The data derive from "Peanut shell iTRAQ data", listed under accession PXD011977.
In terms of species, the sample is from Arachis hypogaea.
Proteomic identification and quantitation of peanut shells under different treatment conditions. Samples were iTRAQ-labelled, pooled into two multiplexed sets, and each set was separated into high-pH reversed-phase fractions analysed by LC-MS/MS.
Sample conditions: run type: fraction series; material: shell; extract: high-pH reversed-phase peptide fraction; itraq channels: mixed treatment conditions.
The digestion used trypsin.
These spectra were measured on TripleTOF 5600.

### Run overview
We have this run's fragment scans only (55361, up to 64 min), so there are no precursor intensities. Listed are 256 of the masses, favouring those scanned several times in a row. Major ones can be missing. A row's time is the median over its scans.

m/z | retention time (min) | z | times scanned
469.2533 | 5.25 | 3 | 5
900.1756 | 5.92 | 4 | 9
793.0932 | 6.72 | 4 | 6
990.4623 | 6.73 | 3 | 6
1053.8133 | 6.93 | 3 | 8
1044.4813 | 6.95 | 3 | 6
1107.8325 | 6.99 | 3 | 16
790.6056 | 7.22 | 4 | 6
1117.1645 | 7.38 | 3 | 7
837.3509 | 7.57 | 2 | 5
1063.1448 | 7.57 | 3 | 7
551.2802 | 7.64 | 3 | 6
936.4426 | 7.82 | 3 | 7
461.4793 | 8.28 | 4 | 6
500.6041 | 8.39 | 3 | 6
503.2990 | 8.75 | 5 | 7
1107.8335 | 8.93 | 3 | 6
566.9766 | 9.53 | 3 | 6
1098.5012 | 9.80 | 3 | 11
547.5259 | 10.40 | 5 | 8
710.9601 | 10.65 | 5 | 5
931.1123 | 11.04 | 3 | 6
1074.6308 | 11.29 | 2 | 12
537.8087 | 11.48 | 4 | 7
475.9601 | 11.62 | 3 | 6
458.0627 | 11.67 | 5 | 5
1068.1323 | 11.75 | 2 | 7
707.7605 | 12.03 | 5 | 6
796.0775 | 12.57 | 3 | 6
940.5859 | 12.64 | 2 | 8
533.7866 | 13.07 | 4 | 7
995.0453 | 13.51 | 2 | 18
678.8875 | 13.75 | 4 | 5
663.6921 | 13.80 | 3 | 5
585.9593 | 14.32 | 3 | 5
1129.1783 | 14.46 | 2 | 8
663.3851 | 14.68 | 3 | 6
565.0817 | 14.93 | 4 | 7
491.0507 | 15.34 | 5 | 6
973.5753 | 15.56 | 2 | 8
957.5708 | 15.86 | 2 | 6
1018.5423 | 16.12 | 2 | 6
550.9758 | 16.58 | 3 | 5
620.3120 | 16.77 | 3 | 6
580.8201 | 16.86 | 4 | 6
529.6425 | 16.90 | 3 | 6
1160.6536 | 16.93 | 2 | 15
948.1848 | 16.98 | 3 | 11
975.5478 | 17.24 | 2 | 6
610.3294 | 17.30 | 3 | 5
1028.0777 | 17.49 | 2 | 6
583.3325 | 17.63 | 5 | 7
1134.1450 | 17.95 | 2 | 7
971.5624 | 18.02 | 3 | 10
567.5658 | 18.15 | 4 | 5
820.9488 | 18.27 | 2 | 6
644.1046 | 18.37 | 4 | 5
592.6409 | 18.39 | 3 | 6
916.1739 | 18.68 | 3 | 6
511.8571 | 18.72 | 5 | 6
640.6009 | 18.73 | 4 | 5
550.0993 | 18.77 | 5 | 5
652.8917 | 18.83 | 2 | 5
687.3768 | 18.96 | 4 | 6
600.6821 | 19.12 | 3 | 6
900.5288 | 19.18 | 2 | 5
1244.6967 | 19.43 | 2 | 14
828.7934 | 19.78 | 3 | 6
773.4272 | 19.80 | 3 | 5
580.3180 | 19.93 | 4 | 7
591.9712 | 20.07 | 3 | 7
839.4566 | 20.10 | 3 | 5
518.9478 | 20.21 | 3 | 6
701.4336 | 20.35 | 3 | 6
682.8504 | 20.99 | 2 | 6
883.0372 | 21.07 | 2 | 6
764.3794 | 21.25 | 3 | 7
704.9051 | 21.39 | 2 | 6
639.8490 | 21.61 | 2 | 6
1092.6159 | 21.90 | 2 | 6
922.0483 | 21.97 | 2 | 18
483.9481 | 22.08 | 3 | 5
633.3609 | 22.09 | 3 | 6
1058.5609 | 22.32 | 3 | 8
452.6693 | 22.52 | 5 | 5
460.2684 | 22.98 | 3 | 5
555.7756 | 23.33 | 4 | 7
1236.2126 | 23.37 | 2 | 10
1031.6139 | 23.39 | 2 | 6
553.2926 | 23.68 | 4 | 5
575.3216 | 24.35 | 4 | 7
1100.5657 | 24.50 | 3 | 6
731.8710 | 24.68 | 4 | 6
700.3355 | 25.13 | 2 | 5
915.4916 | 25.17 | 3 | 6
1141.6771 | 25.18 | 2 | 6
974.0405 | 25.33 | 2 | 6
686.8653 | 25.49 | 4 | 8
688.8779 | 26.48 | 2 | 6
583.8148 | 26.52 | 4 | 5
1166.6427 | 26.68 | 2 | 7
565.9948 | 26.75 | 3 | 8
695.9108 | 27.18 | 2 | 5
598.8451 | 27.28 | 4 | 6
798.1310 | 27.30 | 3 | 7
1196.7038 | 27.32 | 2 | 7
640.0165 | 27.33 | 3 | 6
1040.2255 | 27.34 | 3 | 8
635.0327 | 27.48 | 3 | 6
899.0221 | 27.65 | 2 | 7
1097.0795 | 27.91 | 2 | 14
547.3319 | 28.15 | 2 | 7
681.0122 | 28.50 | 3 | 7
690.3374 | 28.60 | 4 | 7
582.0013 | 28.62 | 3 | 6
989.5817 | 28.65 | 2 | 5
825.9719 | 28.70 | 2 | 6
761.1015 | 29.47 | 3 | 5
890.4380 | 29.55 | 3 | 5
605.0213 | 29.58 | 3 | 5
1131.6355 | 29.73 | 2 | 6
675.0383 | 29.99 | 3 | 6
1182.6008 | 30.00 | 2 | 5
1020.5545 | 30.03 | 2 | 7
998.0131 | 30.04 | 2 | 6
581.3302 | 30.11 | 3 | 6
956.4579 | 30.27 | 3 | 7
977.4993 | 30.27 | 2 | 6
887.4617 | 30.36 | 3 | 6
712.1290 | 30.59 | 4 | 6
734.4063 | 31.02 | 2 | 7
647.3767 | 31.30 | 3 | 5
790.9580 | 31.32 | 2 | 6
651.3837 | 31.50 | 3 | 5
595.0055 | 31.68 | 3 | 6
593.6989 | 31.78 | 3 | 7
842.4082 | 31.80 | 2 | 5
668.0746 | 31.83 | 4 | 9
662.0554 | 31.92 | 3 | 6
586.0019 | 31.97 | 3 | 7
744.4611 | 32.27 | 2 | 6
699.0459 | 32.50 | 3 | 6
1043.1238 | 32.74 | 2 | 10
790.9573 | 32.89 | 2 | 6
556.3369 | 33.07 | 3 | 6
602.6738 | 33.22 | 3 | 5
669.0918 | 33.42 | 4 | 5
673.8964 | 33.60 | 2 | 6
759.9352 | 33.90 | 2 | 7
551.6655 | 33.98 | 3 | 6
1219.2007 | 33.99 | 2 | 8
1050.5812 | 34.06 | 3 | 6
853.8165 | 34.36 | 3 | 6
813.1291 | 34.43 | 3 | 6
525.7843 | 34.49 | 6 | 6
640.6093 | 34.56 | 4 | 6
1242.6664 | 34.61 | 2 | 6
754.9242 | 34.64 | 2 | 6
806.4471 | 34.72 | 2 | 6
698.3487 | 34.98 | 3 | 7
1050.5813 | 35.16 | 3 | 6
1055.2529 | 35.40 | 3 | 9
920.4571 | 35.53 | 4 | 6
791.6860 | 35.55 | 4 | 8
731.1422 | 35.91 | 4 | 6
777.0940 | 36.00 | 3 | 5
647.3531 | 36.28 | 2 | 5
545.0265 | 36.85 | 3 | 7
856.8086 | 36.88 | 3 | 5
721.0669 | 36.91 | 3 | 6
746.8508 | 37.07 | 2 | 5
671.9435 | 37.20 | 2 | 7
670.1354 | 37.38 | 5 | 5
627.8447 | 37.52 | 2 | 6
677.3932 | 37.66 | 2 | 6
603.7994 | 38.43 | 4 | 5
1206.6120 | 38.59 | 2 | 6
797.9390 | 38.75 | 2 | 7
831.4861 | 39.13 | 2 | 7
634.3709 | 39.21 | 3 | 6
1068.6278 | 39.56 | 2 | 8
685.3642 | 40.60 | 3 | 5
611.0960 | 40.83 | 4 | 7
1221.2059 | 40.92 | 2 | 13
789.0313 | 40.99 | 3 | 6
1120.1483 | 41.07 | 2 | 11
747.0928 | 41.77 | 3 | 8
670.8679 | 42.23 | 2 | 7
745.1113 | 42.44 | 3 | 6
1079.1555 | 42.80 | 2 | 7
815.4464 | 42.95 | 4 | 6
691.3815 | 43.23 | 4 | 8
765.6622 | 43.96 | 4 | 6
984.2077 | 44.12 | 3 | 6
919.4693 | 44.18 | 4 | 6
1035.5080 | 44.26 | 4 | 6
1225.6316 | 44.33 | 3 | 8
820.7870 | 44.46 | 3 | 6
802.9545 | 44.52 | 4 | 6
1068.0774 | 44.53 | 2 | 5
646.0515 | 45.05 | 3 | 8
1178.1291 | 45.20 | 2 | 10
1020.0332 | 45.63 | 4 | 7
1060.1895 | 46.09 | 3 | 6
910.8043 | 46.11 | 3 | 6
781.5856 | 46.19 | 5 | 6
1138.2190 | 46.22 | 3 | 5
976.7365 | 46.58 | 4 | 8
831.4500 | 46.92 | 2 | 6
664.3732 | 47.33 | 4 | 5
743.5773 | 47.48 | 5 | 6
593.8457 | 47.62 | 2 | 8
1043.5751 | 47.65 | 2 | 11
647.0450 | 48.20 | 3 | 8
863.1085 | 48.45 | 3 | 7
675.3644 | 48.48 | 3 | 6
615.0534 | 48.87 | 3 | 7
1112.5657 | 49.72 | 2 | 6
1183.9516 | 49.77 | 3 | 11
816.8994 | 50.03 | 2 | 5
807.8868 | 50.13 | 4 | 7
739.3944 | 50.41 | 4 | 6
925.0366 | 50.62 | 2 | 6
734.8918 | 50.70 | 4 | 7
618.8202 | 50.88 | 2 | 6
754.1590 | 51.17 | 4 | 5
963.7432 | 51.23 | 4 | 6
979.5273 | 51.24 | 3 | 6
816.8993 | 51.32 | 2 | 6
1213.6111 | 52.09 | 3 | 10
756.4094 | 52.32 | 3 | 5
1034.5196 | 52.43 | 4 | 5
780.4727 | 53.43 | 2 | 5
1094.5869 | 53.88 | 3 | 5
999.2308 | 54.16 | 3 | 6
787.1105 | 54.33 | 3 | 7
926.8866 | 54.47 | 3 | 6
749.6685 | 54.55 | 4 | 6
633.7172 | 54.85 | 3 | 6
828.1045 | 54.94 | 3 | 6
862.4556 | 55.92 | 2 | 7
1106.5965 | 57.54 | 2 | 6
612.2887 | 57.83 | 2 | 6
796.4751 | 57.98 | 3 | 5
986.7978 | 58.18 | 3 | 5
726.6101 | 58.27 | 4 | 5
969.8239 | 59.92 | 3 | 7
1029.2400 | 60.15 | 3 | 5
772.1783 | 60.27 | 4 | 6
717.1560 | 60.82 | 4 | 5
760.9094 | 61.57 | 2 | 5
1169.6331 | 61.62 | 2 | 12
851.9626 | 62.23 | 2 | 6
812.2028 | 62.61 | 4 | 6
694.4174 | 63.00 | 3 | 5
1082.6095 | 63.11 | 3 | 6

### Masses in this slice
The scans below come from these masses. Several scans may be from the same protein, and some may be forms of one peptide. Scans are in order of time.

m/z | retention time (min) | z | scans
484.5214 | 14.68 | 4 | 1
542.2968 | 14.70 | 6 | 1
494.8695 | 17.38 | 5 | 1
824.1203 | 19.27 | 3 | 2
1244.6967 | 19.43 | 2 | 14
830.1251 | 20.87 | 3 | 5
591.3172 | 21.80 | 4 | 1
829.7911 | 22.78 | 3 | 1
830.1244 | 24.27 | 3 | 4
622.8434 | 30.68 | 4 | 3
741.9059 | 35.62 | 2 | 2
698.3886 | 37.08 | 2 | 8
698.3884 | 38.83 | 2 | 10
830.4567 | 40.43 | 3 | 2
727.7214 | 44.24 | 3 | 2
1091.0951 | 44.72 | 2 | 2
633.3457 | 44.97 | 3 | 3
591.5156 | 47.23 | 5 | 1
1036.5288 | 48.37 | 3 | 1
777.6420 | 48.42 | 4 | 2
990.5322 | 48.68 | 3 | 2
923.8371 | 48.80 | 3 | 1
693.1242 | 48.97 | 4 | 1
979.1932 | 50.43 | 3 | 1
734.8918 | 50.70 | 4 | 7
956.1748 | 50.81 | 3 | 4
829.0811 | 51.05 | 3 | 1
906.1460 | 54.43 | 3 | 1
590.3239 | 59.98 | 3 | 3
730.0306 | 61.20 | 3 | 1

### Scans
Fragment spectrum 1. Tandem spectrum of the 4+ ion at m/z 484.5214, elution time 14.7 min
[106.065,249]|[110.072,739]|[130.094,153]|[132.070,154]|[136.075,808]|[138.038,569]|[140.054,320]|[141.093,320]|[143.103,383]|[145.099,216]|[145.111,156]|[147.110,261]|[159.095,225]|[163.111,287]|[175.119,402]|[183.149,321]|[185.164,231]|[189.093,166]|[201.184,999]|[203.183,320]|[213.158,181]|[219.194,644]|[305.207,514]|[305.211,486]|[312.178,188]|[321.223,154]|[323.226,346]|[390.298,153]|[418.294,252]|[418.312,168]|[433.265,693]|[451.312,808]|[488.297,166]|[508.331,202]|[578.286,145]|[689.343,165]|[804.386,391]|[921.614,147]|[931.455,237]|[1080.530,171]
Suggested sequence: [iTRAQ8plex]-QPIIVYIPEHEHR
Conf.: 0.99
Source protein: Ubiquitin thioesterase OTU (Ahy_B02g061017, A0A445AJV3)
Labelled peaks: {"Imm-H": 110.072, "Imm-Y": 136.075, "y1": 175.119, "whole tag": 305.211, "y2": 312.178, "b1": 433.265, "y4": 578.286, "y6": 804.386, "y8": 1080.530}

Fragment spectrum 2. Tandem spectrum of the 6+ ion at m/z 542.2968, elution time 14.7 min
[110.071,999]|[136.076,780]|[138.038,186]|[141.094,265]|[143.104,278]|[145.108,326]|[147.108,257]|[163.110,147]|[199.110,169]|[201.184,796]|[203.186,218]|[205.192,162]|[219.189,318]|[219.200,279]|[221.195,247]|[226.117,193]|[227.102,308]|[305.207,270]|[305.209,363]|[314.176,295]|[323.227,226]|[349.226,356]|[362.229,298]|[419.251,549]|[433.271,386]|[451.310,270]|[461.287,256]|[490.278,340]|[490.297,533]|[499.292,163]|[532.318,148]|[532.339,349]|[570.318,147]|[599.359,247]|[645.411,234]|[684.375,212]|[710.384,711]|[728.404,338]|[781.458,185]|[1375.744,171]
Suggested sequence: [iTRAQ8plex]-GAGHTVPEYK[iTRAQ8plex]PQESLEFYK[iTRAQ8plex]R
Conf.: 0.90
Source protein: Carboxypeptidase (Ahy_B09g095411, A0A444XDS2)
Labelled peaks: {"Imm-H": 110.071, "Imm-Y": 136.076, "b4 2+": 314.176, "b1": 362.229, "b2": 433.271, "b3": 490.297, "b5-H2O": 710.384, "b5": 728.404, "y8": 1375.744}

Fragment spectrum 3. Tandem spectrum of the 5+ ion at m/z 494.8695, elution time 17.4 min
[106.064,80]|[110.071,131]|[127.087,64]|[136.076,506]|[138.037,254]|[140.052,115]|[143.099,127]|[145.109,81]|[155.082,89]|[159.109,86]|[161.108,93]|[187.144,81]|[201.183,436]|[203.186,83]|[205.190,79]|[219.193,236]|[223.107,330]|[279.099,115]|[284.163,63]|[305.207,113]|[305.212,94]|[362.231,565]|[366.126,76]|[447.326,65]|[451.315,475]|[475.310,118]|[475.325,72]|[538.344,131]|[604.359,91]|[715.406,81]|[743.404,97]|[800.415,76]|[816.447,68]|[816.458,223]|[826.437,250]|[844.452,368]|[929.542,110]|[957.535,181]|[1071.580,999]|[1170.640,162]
Suggested sequence: [iTRAQ8plex]-RN[Ammonia-loss]GQTLNVLVSYDANSK[iTRAQ8plex]
Conf.: 0.25
Alternative assignments: [iTRAQ8plex]-RNGQ[Ammonia-loss]TLNVLVSYDANSK[iTRAQ8plex] (0.15)
Positional isomers that this scan does not fully resolve.
Source protein: Alpha-methyl-mannoside-specific lectin (Q70DJ5), if the peptide is right
Labelled peaks (top candidate): {"Imm-Y": 136.076, "whole tag": 305.212, "internal SYD": 366.126, "y1": 451.315, "y2": 538.344, "a4": 715.406, "b4": 743.404, "a5": 816.458, "b5-H2O": 826.437, "b5": 844.452, "a6": 929.542, "b6": 957.535, "b7": 1071.580, "b8": 1170.640}

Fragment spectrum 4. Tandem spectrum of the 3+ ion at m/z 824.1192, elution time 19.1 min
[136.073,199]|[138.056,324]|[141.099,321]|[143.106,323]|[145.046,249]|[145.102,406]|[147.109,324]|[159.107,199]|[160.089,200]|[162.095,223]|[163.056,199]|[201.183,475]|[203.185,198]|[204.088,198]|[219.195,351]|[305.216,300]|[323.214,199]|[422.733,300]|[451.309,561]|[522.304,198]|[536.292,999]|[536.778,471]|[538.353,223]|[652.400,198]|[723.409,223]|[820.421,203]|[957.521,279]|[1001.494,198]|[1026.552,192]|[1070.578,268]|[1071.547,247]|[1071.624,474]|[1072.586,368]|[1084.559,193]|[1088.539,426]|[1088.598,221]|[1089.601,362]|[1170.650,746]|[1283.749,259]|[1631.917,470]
Suggested sequence: [iTRAQ8plex]-RN[Ammonia-loss]GQTLNVLVSYDANSK[iTRAQ8plex]
Conf.: 0.25
Alternative assignments: [iTRAQ8plex]-RNGQ[Ammonia-loss]TLNVLVSYDANSK[iTRAQ8plex] (0.15)
Positional isomers that this scan does not fully resolve.
Source protein: Alpha-methyl-mannoside-specific lectin (Q70DJ5), if the peptide is right
Labelled peaks (top candidate): {"Imm-Y": 136.073, "whole tag": 305.216, "b5 2+": 422.733, "b7 2+": 536.292, "y2": 538.353, "y3": 652.400, "y7-NH3": 1071.547, "y7": 1088.539, "b8": 1170.650, "b9": 1283.749}

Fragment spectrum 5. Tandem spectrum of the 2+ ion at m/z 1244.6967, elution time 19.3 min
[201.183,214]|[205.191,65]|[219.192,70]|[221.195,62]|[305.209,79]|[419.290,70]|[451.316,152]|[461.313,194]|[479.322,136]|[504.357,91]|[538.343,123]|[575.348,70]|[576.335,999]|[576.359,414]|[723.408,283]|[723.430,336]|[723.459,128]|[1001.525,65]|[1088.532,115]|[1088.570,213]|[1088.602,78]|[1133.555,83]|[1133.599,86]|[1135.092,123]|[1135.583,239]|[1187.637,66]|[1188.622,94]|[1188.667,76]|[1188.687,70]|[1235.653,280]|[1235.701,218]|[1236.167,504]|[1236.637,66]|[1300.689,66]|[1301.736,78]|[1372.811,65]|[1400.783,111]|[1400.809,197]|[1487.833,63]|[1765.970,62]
Suggested sequence: [iTRAQ8plex]-RN[Deamidated]GQTLNVLVSYDANSK[iTRAQ8plex]
Conf.: 0.85
Source protein: Alpha-methyl-mannoside-specific lectin (Q70DJ5)
Labelled peaks: {"whole tag": 305.209, "y1": 451.316, "b1": 461.313, "y2": 538.343, "b2": 576.335, "y4": 723.430, "y6": 1001.525, "y7": 1088.570, "y8": 1187.637, "b8": 1188.667, "prec-H2O 2+": 1235.701, "prec-NH3 2+": 1236.167, "y9": 1300.689, "b9": 1301.736, "a10": 1372.811, "b10": 1400.809, "b11": 1487.833, "b13": 1765.970}

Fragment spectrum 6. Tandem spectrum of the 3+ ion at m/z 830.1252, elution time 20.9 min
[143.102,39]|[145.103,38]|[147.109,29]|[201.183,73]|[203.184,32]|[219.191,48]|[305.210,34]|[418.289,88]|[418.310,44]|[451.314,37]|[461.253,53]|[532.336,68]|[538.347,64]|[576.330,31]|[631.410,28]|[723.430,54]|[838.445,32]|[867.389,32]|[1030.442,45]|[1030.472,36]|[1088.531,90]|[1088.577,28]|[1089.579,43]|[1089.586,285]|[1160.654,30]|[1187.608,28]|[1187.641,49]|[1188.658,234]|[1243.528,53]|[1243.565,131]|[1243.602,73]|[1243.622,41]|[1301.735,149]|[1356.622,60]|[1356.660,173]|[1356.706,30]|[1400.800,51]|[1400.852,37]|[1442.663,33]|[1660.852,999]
The same neutral mass as scan 5, in a different charge state, but 2 min later. Shared peaks include scan 5's b2, b8, b9, b10, y1, y2 and y4.
Suggested sequence: [iTRAQ8plex]-RN[Deamidated]GQTLNVLVSYDANSK[iTRAQ8plex]
Conf.: 0.90
Alternative assignments: [iTRAQ8plex]-RNGQTLN[Deamidated]VLVSYDANSK[iTRAQ8plex] (0.05)
Positional isomers that this scan does not fully resolve.
Source protein: Alpha-methyl-mannoside-specific lectin (Q70DJ5)
Labelled peaks (top candidate): {"whole tag": 305.210, "y1": 451.314, "y2": 538.347, "b2": 576.330, "y4": 723.430, "y5": 838.445, "y7": 1088.531, "b7": 1089.586, "a8": 1160.654, "y8": 1187.608, "b8": 1188.658, "b9": 1301.735, "b10": 1400.800}

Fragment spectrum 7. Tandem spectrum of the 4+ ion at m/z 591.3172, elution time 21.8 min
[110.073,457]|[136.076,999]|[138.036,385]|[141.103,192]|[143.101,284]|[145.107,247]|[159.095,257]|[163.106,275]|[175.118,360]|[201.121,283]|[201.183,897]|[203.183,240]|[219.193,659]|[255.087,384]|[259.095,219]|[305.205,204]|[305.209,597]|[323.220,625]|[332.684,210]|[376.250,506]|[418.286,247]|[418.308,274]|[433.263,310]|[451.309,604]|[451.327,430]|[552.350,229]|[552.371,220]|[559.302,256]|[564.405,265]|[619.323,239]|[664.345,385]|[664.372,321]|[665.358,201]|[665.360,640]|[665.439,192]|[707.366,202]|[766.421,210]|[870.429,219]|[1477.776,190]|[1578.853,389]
Suggested sequence: no confident match

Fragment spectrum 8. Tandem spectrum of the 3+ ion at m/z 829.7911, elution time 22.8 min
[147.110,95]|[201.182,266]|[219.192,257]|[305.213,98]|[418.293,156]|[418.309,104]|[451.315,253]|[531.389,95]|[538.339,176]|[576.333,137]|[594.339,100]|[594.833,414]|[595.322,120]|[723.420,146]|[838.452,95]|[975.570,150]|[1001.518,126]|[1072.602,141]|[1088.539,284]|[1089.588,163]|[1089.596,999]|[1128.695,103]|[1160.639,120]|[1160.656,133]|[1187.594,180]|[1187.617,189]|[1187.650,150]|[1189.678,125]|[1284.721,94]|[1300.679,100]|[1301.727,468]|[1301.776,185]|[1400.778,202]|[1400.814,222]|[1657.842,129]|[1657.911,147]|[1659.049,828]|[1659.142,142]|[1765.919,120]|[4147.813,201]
Against scan 6, the neutral mass is about 1.00 Da lighter. Recurring here: that scan's y1, y2, y4, y5, y7 and y8. Moved by the same mass: scan 6's b8 to 1187.650.
Suggested sequence: [iTRAQ8plex]-RNGQTLNVLVSYDANSK[iTRAQ8plex]
Conf.: 0.90
Source protein: Alpha-methyl-mannoside-specific lectin (Q70DJ5)
Labelled peaks: {"y1": 451.315, "y2": 538.339, "b8 2+": 594.339, "y4": 723.420, "y5": 838.452, "y6": 1001.518, "y7": 1088.539, "y8": 1187.617, "b8": 1187.650, "y9": 1300.679}

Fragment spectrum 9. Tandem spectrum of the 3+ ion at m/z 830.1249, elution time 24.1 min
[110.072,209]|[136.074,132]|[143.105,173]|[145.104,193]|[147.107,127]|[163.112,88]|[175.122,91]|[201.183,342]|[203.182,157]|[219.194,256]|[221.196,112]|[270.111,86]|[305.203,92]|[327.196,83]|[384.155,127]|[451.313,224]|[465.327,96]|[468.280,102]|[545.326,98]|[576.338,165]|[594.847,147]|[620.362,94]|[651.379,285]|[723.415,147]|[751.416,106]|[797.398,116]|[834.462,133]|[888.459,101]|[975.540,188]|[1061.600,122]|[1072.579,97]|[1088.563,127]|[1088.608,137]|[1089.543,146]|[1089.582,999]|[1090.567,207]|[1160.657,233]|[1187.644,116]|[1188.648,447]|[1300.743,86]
The same precursor as scan 6, but 3 min later. The peaks in common include scan 6's b2, b7, b8 and y1.
Suggested sequence: [iTRAQ8plex]-RN[Deamidated]GQTLNVLVSYDANSK[iTRAQ8plex]
Conf.: 0.65
Source protein: Alpha-methyl-mannoside-specific lectin (Q70DJ5), if the peptide is right
Labelled peaks: {"Imm-Y": 136.074, "y1": 451.313, "b2": 576.338, "b8 2+": 594.847, "b9 2+": 651.379, "b6": 975.540, "a7": 1061.600, "b7-NH3": 1072.579, "y7": 1088.563, "b7": 1089.582, "a8": 1160.657, "y8": 1187.644, "b8": 1188.648}

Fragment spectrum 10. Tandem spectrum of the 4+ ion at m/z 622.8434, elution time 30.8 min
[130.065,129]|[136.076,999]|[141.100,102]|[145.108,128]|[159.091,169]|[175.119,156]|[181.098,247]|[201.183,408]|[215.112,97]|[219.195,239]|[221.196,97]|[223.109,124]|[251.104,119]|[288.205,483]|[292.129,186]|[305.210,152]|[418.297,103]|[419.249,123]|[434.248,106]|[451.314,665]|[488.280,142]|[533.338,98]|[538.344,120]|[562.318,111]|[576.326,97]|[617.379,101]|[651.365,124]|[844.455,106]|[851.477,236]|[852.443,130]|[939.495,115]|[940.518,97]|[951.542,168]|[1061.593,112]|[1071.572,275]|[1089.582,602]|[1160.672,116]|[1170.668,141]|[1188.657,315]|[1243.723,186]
The same neutral mass as scan 6, at another charge, but 10 min later. Shared peaks include scan 6's b2, b7, b8, y1 and y2.
Suggested sequence: [iTRAQ8plex]-RN[Deamidated]GQTLNVLVSYDANSK[iTRAQ8plex]
Conf.: 0.80
Source protein: Alpha-methyl-mannoside-specific lectin (Q70DJ5), if the peptide is right
Labelled peaks: {"Imm-Y": 136.076, "whole tag": 305.210, "y1": 451.314, "b6 2+": 488.280, "y2": 538.344, "b2": 576.326, "b9 2+": 651.365, "b5-H2O": 844.455, "a7": 1061.593, "b7-H2O": 1071.572, "b7": 1089.582, "b8": 1188.657}

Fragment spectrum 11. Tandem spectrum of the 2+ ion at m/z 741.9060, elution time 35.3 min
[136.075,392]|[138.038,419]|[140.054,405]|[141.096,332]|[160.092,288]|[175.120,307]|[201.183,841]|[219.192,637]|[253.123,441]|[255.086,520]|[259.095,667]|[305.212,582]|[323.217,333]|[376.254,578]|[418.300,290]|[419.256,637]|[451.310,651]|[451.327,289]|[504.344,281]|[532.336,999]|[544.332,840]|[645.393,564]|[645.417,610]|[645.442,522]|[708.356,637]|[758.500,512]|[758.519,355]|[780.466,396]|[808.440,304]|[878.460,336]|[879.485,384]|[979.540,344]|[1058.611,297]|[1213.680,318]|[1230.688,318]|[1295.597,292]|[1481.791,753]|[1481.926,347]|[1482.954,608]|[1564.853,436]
Suggested sequence: [iTRAQ8plex]-NLILQGDATFS
Conf.: 0.99
Source protein: Alpha-methyl-mannoside-specific lectin (Q70DJ5)
Labelled peaks: {"y2": 253.123, "whole tag": 305.212, "b1": 419.256, "a2": 504.344, "b2": 532.336, "b3": 645.417, "b4": 758.500, "b7": 1058.611, "b9-NH3": 1213.680, "b9": 1230.688}

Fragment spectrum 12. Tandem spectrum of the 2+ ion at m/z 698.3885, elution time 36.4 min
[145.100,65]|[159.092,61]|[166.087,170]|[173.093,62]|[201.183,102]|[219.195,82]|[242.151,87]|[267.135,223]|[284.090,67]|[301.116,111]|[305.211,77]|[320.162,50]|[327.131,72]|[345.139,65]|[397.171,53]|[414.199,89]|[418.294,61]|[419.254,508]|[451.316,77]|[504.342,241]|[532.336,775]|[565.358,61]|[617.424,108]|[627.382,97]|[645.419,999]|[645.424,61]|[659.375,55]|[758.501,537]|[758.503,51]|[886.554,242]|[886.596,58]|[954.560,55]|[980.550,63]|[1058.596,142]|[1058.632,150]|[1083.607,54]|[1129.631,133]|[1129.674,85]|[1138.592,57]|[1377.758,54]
Relative to scan 11, this peptide measures about 87.03 Da lighter. The peaks in common include scan 11's b1, b2, b3, b4 and b7. Shifted by that mass: scan 11's y2 to 166.087 (y1 here).
Suggested sequence: [iTRAQ8plex]-NLILQGDATF
Conf.: 0.99
Source protein: Alpha-methyl-mannoside-specific lectin (Q70DJ5)
Labelled peaks: {"y1": 166.087, "internal LQ": 242.151, "y2": 267.135, "whole tag": 305.211, "y3-H2O": 320.162, "internal GDAT": 345.139, "internal LQGD": 414.199, "b1": 419.254, "a2": 504.342, "b2": 532.336, "a3": 617.424, "b3": 645.424, "b4": 758.503, "b5": 886.554, "b7": 1058.632, "b8": 1129.631}

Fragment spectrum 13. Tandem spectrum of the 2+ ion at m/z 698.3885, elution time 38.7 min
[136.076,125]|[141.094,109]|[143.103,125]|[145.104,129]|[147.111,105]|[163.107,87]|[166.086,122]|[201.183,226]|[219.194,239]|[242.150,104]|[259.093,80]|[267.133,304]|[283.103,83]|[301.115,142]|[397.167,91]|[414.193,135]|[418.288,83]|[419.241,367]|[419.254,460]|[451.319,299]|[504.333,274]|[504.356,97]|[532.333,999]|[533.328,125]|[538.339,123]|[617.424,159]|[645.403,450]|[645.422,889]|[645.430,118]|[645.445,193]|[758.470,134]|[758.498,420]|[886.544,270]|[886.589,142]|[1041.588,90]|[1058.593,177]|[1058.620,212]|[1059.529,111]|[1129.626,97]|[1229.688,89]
The same precursor as scan 12, but 2 min later. The peaks in common include that scan's b1, b2, b3, b7, y1 and y2.
Suggested sequence: [iTRAQ8plex]-NLILQGDATF
Conf.: 0.99
Source protein: Alpha-methyl-mannoside-specific lectin (Q70DJ5)
Labelled peaks: {"y1": 166.086, "internal LQ": 242.150, "y2": 267.133, "internal QGD": 301.115, "b1": 419.254, "b2": 532.333, "a3": 617.424, "b3": 645.422, "b7-NH3": 1041.588, "b7": 1058.620}

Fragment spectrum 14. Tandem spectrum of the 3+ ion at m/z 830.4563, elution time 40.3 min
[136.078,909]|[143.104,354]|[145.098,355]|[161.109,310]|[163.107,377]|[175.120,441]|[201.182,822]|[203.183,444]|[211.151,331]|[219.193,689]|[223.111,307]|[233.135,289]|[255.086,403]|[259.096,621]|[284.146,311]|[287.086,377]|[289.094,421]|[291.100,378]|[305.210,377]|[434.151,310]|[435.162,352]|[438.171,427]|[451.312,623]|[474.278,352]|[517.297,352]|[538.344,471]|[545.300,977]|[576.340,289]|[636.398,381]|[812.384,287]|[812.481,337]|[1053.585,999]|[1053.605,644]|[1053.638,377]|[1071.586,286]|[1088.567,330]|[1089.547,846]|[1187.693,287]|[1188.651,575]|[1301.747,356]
Suggested sequence: no reliable match

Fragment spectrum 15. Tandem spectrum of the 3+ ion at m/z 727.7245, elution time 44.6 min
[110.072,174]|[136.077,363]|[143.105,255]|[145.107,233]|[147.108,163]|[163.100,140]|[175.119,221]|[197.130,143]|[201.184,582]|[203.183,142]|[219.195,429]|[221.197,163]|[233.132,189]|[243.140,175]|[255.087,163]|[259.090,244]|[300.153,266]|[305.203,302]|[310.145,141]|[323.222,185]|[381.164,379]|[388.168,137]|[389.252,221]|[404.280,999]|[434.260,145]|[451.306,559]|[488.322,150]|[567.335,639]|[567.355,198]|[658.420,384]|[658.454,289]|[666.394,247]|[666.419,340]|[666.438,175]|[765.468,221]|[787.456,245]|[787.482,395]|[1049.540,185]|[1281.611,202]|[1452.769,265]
Suggested sequence: [iTRAQ8plex]-VYVVDDDGNLEGLVTLR
Conf.: 0.99
Source protein: CBS domain-containing protein (Ahy_B08g089001, A0A444XWI4)
Labelled peaks: {"Imm-Y": 136.077, "y1": 175.119, "internal LEG": 300.153, "y3": 389.252, "b1": 404.280, "y4": 488.322, "b2": 567.335, "y6": 658.420, "b3": 666.419, "b4": 765.468, "y7": 787.456, "b9": 1281.611}

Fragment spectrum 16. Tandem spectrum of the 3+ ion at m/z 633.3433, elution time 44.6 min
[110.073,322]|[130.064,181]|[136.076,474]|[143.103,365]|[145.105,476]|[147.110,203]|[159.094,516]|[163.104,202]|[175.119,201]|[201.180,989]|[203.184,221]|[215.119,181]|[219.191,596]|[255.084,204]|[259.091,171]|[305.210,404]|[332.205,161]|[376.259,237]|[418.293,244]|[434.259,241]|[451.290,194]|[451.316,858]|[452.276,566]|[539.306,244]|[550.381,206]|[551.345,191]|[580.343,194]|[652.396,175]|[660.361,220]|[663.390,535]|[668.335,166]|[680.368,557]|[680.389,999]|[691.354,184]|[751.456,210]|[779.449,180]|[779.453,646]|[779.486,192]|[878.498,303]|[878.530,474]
Suggested sequence: [iTRAQ8plex]-AYELESLQSVIADR
Conf.: 0.50
Source protein: Uncharacterized protein (Ahy_B06g084195, A0A444YRB8), if the peptide is right
Labelled peaks: {"Imm-Y": 136.076, "y1": 175.119, "b2": 539.306, "y6": 660.361, "y12 2+": 680.368}

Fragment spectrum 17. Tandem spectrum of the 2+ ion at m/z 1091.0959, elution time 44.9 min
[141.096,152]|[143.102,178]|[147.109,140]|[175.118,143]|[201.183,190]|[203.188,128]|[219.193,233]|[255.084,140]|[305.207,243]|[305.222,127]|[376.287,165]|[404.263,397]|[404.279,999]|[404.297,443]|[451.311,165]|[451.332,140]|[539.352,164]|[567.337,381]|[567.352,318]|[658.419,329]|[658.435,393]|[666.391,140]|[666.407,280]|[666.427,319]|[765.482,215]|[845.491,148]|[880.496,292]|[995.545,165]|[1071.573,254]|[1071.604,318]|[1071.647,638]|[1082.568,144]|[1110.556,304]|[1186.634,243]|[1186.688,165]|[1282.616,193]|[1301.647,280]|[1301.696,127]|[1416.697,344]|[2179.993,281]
Same neutral mass as scan 15, in a different charge state and at about the same time. Shared peaks include scan 15's b1, b2, b3, b4, y1 and y6.
Suggested sequence: [iTRAQ8plex]-VYVVDDDGNLEGLVTLR
Conf.: 0.99
Source protein: CBS domain-containing protein (Ahy_B08g089001, A0A444XWI4)
Labelled peaks: {"y1": 175.118, "a1": 376.287, "b1": 404.279, "a2": 539.352, "b2": 567.337, "y6": 658.419, "b3": 666.407, "b4": 765.482, "b5": 880.496, "b6": 995.545, "y10": 1071.604, "prec-NH3 2+": 1082.568, "b7": 1110.556, "y11": 1186.634, "y12": 1301.647, "y13": 1416.697}

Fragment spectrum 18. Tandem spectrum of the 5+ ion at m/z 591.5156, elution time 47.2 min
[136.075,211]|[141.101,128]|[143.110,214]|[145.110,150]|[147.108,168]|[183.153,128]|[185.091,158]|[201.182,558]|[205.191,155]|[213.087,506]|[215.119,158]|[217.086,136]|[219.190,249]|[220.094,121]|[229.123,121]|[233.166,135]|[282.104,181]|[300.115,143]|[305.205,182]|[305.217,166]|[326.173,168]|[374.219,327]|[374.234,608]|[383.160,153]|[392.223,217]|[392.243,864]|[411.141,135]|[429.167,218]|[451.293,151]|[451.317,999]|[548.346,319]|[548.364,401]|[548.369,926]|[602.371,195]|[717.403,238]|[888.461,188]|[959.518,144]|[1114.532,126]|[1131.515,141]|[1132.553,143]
Suggested sequence: [iTRAQ8plex]-SPIDNGADGIAFFIAAPDSEIPK[iTRAQ8plex]
Conf.: 0.90
Source protein: Alpha-methyl-mannoside-specific lectin (Q70DJ5)
Labelled peaks: {"internal PDS": 300.115, "b1": 392.243, "y1": 451.317, "y2": 548.369, "b3": 602.371, "b4": 717.403, "b6": 888.461, "b7": 959.518, "b9-NH3": 1114.532}

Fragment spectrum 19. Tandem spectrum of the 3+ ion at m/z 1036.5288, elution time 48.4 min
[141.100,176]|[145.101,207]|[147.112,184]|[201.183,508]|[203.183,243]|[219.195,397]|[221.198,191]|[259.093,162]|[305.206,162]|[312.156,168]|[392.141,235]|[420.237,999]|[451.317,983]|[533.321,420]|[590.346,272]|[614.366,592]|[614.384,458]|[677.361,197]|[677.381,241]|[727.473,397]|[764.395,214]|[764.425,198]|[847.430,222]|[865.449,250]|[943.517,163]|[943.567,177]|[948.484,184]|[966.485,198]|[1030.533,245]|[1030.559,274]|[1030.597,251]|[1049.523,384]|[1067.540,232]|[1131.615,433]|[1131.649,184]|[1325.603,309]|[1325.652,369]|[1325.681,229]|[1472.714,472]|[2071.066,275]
Suggested sequence: [iTRAQ8plex]-DLGSSTTTSGNFFEDLTSSELYK[iTRAQ8plex]
Conf.: 0.99
Source protein: CBS domain-containing protein (Ahy_B08g089001, A0A444XWI4)
Labelled peaks: {"internal FED": 392.141, "b1": 420.237, "y1": 451.317, "b2": 533.321, "b3": 590.346, "y2": 614.384, "b4": 677.381, "y3": 727.473, "b5": 764.395, "b6-H2O": 847.430, "b6": 865.449, "b7-H2O": 948.484, "b7": 966.485, "prec-H2O 3+": 1030.533, "y6": 1030.559, "b8-H2O": 1049.523, "b8": 1067.540, "y7": 1131.615, "b11": 1325.652, "b12": 1472.714}

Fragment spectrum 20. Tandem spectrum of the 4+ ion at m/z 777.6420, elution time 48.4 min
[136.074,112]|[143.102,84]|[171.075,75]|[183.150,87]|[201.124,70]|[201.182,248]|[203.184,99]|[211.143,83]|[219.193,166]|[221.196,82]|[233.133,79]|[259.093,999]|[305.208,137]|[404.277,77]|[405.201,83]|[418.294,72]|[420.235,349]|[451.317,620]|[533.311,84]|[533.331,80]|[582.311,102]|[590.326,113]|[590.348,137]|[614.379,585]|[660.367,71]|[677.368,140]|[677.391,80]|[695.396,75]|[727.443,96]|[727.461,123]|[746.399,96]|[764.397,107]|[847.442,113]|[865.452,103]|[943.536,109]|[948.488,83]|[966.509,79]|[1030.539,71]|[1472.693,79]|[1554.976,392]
Same neutral mass as scan 19, at another charge and at about the same time. The peaks in common include scan 19's b3, b4, b5, b6, b12, y1, y2 and y3.
Suggested sequence: [iTRAQ8plex]-DLGSSTTTSGNFFEDLTSSELYK[iTRAQ8plex]
Conf.: 0.99
Source protein: CBS domain-containing protein (Ahy_B08g089001, A0A444XWI4)
Labelled peaks: {"Imm-Y": 136.074, "b1": 420.235, "y1": 451.317, "b2": 533.331, "b3": 590.348, "y2": 614.379, "b4": 677.368, "y3": 727.461, "b5-H2O": 746.399, "b5": 764.397, "b6-H2O": 847.442, "b6": 865.452, "y5": 943.536, "b7-H2O": 948.488, "b7": 966.509, "b12": 1472.693}

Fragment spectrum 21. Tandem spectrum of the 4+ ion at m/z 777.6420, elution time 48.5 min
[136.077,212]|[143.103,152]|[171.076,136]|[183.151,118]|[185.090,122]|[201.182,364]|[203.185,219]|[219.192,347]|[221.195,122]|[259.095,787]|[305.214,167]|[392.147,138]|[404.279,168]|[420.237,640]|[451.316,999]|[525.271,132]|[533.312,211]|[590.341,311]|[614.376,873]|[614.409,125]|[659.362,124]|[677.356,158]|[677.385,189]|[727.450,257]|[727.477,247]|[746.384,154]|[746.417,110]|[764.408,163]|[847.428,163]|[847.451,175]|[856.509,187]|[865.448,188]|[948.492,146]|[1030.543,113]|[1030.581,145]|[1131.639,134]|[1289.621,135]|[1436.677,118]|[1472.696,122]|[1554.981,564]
The same precursor as scan 20 and at about the same time. The peaks in common include scan 20's b1, b3, b5, b6, b12, y1, y2 and y3.
Suggested sequence: [iTRAQ8plex]-DLGSSTTTSGNFFEDLTSSELYK[iTRAQ8plex]
Conf.: 0.99
Source protein: CBS domain-containing protein (Ahy_B08g089001, A0A444XWI4)
Labelled peaks: {"Imm-Y": 136.077, "whole tag": 305.214, "internal FED": 392.147, "b1": 420.237, "y1": 451.316, "b3": 590.341, "y2": 614.376, "b4-H2O": 659.362, "b4": 677.385, "y3": 727.477, "b5-H2O": 746.384, "b5": 764.408, "b6-H2O": 847.451, "y4": 856.509, "b6": 865.448, "b7-H2O": 948.492, "y6": 1030.581, "y7": 1131.639, "b12": 1472.696}

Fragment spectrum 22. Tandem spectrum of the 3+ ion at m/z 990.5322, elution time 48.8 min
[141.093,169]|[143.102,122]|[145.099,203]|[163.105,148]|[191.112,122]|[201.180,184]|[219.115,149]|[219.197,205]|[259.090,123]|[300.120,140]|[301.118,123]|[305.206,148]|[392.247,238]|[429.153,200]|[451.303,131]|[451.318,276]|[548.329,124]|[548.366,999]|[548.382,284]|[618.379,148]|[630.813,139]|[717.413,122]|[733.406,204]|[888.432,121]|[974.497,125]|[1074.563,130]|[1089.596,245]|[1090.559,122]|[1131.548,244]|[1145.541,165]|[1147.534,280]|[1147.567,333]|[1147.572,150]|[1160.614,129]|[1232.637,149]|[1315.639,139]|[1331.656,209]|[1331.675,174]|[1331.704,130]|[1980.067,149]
Suggested sequence: [iTRAQ8plex]-SP[Oxidation]IDNGADGIAFFIAAPDSEIPK[iTRAQ8plex]
Conf.: 0.40
Source protein: Alpha-methyl-mannoside-specific lectin (Q70DJ5), if the peptide is right
Labelled peaks: {"internal PDS": 300.120, "internal GADG": 301.118, "b1": 392.247, "y1": 451.318, "y2": 548.366, "b3": 618.379, "b4": 733.406, "y7": 1089.596, "b9": 1147.567, "b11": 1331.675}

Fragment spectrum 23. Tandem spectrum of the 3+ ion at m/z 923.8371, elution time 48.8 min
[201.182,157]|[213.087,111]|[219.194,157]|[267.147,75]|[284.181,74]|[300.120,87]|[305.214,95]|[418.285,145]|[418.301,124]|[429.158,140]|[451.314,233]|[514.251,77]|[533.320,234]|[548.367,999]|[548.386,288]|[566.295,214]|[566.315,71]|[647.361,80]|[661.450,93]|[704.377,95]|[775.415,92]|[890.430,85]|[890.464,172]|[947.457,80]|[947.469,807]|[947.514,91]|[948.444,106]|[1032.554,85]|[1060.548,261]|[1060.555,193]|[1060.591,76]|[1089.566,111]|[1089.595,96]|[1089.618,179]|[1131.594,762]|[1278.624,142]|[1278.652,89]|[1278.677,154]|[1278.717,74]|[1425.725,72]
Suggested sequence: [iTRAQ8plex]-IDNGADGIAFFIAAPDSEIPK[iTRAQ8plex]
Conf.: 0.99
Source protein: Alpha-methyl-mannoside-specific lectin (Q70DJ5)
Labelled peaks: {"internal PD": 213.087, "internal PDS": 300.120, "b1": 418.301, "internal PDSE": 429.158, "y1": 451.314, "b2": 533.320, "y2": 548.367, "b3": 647.361, "y3": 661.450, "b4": 704.377, "b5": 775.415, "b7": 947.469, "a8": 1032.554, "b8": 1060.555, "y7": 1089.618, "b9": 1131.594, "b10": 1278.652, "b11": 1425.725}

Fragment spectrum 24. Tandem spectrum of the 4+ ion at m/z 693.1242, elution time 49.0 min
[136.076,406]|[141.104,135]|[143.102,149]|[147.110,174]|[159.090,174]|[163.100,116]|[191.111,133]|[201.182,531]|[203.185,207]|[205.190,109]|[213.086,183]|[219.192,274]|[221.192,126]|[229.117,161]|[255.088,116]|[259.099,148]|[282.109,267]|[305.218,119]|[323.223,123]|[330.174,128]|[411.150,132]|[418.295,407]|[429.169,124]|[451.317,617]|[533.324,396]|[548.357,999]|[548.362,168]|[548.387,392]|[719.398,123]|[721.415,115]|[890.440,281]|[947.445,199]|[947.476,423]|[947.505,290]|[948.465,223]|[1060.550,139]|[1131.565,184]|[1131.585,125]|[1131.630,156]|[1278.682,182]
Same neutral mass as scan 23, in a different charge state and at about the same time. Shared peaks include that scan's b1, b2, b7, b8, b9, y1 and y2.
Suggested sequence: [iTRAQ8plex]-IDNGADGIAFFIAAPDSEIPK[iTRAQ8plex]
Conf.: 0.90
Source protein: Alpha-methyl-mannoside-specific lectin (Q70DJ5)
Labelled peaks: {"b1": 418.295, "y1": 451.317, "b2": 533.324, "y2": 548.362, "b6": 890.440, "b7": 947.476, "b8": 1060.550, "b9": 1131.585, "b10": 1278.682}

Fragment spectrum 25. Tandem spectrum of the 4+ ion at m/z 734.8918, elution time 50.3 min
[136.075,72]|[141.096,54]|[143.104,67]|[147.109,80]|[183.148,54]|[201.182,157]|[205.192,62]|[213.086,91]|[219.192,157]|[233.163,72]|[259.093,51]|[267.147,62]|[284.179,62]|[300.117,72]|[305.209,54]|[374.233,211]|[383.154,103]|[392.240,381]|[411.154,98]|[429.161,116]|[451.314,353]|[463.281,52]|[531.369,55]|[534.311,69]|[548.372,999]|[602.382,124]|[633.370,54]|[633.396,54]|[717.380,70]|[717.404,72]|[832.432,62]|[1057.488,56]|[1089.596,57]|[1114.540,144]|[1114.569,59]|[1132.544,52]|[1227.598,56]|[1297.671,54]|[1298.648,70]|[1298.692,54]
Suggested sequence: [iTRAQ8plex]-SPIDN[Ammonia-loss]GADGIAFFIAAPDSEIPK[iTRAQ8plex]
Conf.: 0.35
Source protein: Alpha-methyl-mannoside-specific lectin (Q70DJ5), if the peptide is right
Labelled peaks: {"internal PD": 213.086, "internal PDS": 300.117, "whole tag": 305.209, "internal IDN[Ammonia-loss]G": 383.154, "b1": 392.240, "internal PDSE": 429.161, "y1": 451.314, "y2": 548.372, "b3": 602.382, "b4": 717.404, "b8": 1057.488, "y7": 1089.596, "b9": 1114.540, "b10": 1227.598, "b11": 1298.648}

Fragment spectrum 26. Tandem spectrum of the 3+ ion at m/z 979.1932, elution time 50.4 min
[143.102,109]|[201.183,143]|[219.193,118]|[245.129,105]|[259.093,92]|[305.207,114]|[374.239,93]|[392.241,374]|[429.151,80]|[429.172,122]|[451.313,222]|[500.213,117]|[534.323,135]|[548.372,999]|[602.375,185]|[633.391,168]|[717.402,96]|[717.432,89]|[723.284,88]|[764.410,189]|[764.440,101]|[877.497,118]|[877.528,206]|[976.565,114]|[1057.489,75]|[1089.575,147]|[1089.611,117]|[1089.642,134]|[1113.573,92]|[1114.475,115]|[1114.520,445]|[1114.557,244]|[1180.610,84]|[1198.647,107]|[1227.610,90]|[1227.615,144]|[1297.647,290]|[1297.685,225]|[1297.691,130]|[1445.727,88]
Suggested sequence: [iTRAQ8plex]-SPIDNGAD[Dehydrated]GIAFFIAAPDSEIPK[iTRAQ8plex]
Conf.: 0.30
Source protein: Alpha-methyl-mannoside-specific lectin (Q70DJ5), if the peptide is right
Labelled peaks: {"b1": 392.241, "y1": 451.313, "y2": 548.372, "b3": 602.375, "b4": 717.402, "y5": 877.528, "y7": 1089.611, "b11": 1297.685}

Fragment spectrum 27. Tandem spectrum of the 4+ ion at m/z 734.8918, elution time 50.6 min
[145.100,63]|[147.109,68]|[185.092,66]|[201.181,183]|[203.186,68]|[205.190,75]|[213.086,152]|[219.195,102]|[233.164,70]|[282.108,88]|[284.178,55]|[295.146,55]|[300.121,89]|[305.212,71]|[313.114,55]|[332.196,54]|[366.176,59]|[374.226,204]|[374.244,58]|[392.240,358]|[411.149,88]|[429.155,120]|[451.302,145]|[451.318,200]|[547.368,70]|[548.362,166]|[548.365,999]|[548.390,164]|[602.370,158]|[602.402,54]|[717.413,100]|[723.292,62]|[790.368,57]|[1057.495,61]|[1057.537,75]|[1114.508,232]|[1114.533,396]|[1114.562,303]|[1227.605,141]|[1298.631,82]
Suggested sequence: [iTRAQ8plex]-SPIDN[Ammonia-loss]GADGIAFFIAAPDSEIPK[iTRAQ8plex]
Conf.: 0.35
Source protein: Alpha-methyl-mannoside-specific lectin (Q70DJ5), if the peptide is right
Labelled peaks: {"internal PD": 213.086, "internal AFF": 366.176, "b1": 392.240, "internal PDSE": 429.155, "y1": 451.318, "y2": 548.365, "b3": 602.370, "b4": 717.413, "b8": 1057.495, "b9": 1114.533, "b10": 1227.605, "b11": 1298.631}

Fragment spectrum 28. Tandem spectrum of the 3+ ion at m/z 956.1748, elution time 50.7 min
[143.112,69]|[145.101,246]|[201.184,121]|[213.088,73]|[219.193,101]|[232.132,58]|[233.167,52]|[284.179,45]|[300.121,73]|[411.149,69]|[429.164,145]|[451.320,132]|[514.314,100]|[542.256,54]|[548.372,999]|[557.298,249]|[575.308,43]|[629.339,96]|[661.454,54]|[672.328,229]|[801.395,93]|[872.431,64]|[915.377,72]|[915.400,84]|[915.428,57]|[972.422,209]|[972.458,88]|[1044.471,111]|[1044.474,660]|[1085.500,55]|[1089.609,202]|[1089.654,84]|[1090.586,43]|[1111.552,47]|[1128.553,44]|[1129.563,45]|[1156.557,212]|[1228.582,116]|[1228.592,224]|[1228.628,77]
Relative to scan 23, this peptide measures about 97.01 Da heavier. Shared peaks include scan 23's y1, y2, y3 and y7.
Suggested sequence: [iTRAQ8plex]-PIDNGADGIAFFIAAPDSEIPK[iTRAQ8plex]
Conf.: 0.60
Source protein: Alpha-methyl-mannoside-specific lectin (Q70DJ5), if the peptide is right
Labelled peaks: {"internal PDS": 300.121, "internal PDSE": 429.164, "y1": 451.320, "y2": 548.372, "y3": 661.454, "y7": 1089.609}

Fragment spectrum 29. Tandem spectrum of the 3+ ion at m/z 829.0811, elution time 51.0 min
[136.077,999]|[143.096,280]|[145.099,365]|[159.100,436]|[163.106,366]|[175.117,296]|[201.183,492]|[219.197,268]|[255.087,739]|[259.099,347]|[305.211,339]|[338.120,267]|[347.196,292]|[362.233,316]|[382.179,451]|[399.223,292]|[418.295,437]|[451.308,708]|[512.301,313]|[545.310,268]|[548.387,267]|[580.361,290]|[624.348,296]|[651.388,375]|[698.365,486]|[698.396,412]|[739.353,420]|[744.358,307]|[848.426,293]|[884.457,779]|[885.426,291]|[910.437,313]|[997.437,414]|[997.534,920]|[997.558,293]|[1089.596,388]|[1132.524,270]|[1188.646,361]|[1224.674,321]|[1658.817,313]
Suggested sequence: [iTRAQ8plex]-GFDDGNSYTNLLWWIHSR
Conf.: 0.99
Source protein: glucan endo-1,3-beta-D-glucosidase (Ahy_A04g017529, A0A445DBB9)
Labelled peaks: {"Imm-Y": 136.077, "y1": 175.117, "whole tag": 305.211, "b1": 362.233, "y3-NH3": 382.179, "y4": 512.301, "y5": 698.365, "b4": 739.353, "y6": 884.457, "b6": 910.437, "b7": 997.437, "y7": 997.534, "y9": 1224.674}

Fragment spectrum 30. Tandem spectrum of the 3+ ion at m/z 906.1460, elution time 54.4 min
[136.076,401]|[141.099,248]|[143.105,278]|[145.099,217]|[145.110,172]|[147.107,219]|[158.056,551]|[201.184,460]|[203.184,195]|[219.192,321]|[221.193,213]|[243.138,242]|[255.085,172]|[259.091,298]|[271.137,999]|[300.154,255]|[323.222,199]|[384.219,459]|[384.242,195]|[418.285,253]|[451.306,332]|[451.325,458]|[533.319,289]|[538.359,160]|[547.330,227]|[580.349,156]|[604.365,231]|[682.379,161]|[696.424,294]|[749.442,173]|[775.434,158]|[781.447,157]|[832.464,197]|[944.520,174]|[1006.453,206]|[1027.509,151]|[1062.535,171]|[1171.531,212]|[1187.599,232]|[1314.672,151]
Suggested sequence: [iTRAQ8plex]-QDDERNLILQGDATFSASK[iTRAQ8plex]
Conf.: 0.65
Source protein: a variant or close relative of Alpha-methyl-mannoside-specific lectin (Q70DJ5), if the peptide is right
Labelled peaks: {"y1": 451.325, "y2": 538.359, "y4": 696.424, "y6": 944.520, "b6": 1062.535, "y9": 1187.599}

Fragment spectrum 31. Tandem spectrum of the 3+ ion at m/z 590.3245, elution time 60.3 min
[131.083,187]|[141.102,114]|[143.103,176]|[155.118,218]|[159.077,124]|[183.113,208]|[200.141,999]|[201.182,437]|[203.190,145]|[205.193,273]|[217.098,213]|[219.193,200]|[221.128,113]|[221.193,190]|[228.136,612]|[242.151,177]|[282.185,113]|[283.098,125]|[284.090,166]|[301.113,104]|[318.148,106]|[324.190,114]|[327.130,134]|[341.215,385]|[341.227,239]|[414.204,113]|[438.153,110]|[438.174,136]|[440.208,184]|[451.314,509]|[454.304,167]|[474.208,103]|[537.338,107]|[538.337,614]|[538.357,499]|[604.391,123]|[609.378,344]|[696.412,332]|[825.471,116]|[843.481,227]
Suggested sequence: NLILQGDATFSASK[iTRAQ8plex]
Conf.: 0.99
Source protein: Alpha-methyl-mannoside-specific lectin (Q70DJ5)
Labelled peaks: {"internal SA": 159.077, "a2": 200.141, "b2": 228.136, "internal QGD": 301.113, "b3-NH3": 324.190, "b3": 341.215, "y1": 451.314, "b4": 454.304, "y2": 538.357, "y3": 609.378, "y4": 696.412, "y5-H2O": 825.471, "y5": 843.481}

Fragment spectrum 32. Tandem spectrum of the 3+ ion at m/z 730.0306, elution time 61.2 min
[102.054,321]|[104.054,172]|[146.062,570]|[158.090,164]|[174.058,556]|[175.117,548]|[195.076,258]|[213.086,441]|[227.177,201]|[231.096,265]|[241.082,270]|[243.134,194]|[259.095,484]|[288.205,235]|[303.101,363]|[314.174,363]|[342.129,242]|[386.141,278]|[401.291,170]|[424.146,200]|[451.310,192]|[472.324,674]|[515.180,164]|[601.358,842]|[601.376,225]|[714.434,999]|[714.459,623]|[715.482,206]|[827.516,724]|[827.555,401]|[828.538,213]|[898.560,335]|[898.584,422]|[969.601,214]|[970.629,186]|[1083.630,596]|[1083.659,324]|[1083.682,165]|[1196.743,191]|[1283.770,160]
Suggested sequence: [Acetyl]-METEEENSLNAALIEAILR
Conf.: 0.99
Source protein: Transmembrane protein (Ahy_B07g087629, A0A444YCL1)
Labelled peaks: {"Imm-E": 102.054, "Imm-M": 104.054, "a1": 146.062, "y1-NH3": 158.090, "b1": 174.058, "y1": 175.117, "internal ET-H2O": 213.086, "internal LI": 227.177, "internal ET": 231.096, "internal IE": 243.134, "y2": 288.205, "b2": 303.101, "b3-H2O": 386.141, "y3": 401.291, "y4": 472.324, "b4-H2O": 515.180, "y5": 601.358, "y6": 714.459, "y8": 898.560, "y9": 969.601, "y10": 1083.659, "y11": 1196.743, "y12": 1283.770}

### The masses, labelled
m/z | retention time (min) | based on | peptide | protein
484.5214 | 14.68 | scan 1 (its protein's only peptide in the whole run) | [iTRAQ8plex]-QPIIVYIPEHEHR | Ubiquitin thioesterase OTU (A0A445AJV3) (rests on one peptide)
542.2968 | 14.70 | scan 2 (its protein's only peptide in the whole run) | [iTRAQ8plex]-GAGHTVPEYK[iTRAQ8plex]PQESLEFYK[iTRAQ8plex]R | Carboxypeptidase (A0A444XDS2) (rests on one peptide)
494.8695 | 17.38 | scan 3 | [iTRAQ8plex]-RN[Ammonia-loss]GQTLNVLVSYDANSK[iTRAQ8plex] (only a guess) | Alpha-methyl-mannoside-specific lectin (Q70DJ5), if the peptide is right
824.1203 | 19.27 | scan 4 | [iTRAQ8plex]-RN[Ammonia-loss]GQTLNVLVSYDANSK[iTRAQ8plex] (only a guess) | Alpha-methyl-mannoside-specific lectin (Q70DJ5), if the peptide is right
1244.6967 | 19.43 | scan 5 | [iTRAQ8plex]-RN[Deamidated]GQTLNVLVSYDANSK[iTRAQ8plex] | Alpha-methyl-mannoside-specific lectin (Q70DJ5)
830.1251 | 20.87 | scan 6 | [iTRAQ8plex]-RN[Deamidated]GQTLNVLVSYDANSK[iTRAQ8plex] (site uncertain) | Alpha-methyl-mannoside-specific lectin (Q70DJ5)
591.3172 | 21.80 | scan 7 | not assigned | -
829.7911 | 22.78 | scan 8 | [iTRAQ8plex]-RNGQTLNVLVSYDANSK[iTRAQ8plex] | Alpha-methyl-mannoside-specific lectin (Q70DJ5)
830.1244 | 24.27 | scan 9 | [iTRAQ8plex]-RN[Deamidated]GQTLNVLVSYDANSK[iTRAQ8plex] (uncertain) | Alpha-methyl-mannoside-specific lectin (Q70DJ5), if the peptide is right
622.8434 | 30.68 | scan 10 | [iTRAQ8plex]-RN[Deamidated]GQTLNVLVSYDANSK[iTRAQ8plex] (uncertain) | Alpha-methyl-mannoside-specific lectin (Q70DJ5), if the peptide is right
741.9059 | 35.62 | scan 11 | [iTRAQ8plex]-NLILQGDATFS | Alpha-methyl-mannoside-specific lectin (Q70DJ5)
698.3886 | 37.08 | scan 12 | [iTRAQ8plex]-NLILQGDATF | Alpha-methyl-mannoside-specific lectin (Q70DJ5)
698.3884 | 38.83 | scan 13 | [iTRAQ8plex]-NLILQGDATF | Alpha-methyl-mannoside-specific lectin (Q70DJ5)
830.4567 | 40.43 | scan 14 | not assigned | -
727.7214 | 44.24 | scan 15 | [iTRAQ8plex]-VYVVDDDGNLEGLVTLR | CBS domain-containing protein (A0A444XWI4)
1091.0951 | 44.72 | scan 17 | [iTRAQ8plex]-VYVVDDDGNLEGLVTLR | CBS domain-containing protein (A0A444XWI4)
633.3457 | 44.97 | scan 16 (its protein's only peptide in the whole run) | [iTRAQ8plex]-AYELESLQSVIADR (only a guess) | Uncharacterized protein (A0A444YRB8), if the peptide is right (rests on one peptide)
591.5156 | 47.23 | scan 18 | [iTRAQ8plex]-SPIDNGADGIAFFIAAPDSEIPK[iTRAQ8plex] | Alpha-methyl-mannoside-specific lectin (Q70DJ5)
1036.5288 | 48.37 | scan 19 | [iTRAQ8plex]-DLGSSTTTSGNFFEDLTSSELYK[iTRAQ8plex] | CBS domain-containing protein (A0A444XWI4)
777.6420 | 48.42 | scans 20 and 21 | [iTRAQ8plex]-DLGSSTTTSGNFFEDLTSSELYK[iTRAQ8plex] | CBS domain-containing protein (A0A444XWI4)
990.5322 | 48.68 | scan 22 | [iTRAQ8plex]-SP[Oxidation]IDNGADGIAFFIAAPDSEIPK[iTRAQ8plex] (only a guess) | Alpha-methyl-mannoside-specific lectin (Q70DJ5), if the peptide is right
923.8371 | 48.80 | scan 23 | [iTRAQ8plex]-IDNGADGIAFFIAAPDSEIPK[iTRAQ8plex] | Alpha-methyl-mannoside-specific lectin (Q70DJ5)
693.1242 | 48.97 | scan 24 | [iTRAQ8plex]-IDNGADGIAFFIAAPDSEIPK[iTRAQ8plex] | Alpha-methyl-mannoside-specific lectin (Q70DJ5)
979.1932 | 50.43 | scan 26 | [iTRAQ8plex]-SPIDNGAD[Dehydrated]GIAFFIAAPDSEIPK[iTRAQ8plex] (only a guess) | Alpha-methyl-mannoside-specific lectin (Q70DJ5), if the peptide is right
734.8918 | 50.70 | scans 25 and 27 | [iTRAQ8plex]-SPIDN[Ammonia-loss]GADGIAFFIAAPDSEIPK[iTRAQ8plex] (only a guess) | Alpha-methyl-mannoside-specific lectin (Q70DJ5), if the peptide is right
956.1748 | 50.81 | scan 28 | [iTRAQ8plex]-PIDNGADGIAFFIAAPDSEIPK[iTRAQ8plex] (uncertain) | Alpha-methyl-mannoside-specific lectin (Q70DJ5), if the peptide is right
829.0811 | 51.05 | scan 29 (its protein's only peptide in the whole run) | [iTRAQ8plex]-GFDDGNSYTNLLWWIHSR | glucan endo-1,3-beta-D-glucosidase (A0A445DBB9) (rests on one peptide)
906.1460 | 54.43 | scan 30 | [iTRAQ8plex]-QDDERNLILQGDATFSASK[iTRAQ8plex] (uncertain) | a variant or close relative of Alpha-methyl-mannoside-specific lectin (Q70DJ5), if the peptide is right
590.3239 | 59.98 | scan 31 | NLILQGDATFSASK[iTRAQ8plex] | Alpha-methyl-mannoside-specific lectin (Q70DJ5)
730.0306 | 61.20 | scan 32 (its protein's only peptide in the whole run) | [Acetyl]-METEEENSLNAALIEAILR | Transmembrane protein (A0A444YCL1) (rests on one peptide)

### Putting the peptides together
- Scans 5, 6, 8, 11, 12, 13, 18, 23, 24 and 31: 6 peptides of Alpha-methyl-mannoside-specific lectin (Q70DJ5). These scans cover residues 44-57, 107-129 and 193-209 of its 280 residues. Scans 3, 4, 9, 10, 22, 25, 26, 27, 28 and 30 may belong here too.
- Scans 15, 17, 19, 20 and 21: 2 peptides of CBS domain-containing protein (Ahy_B08g089001, A0A444XWI4). These scans cover residues 148-170 and 409-425 of its 455 residues.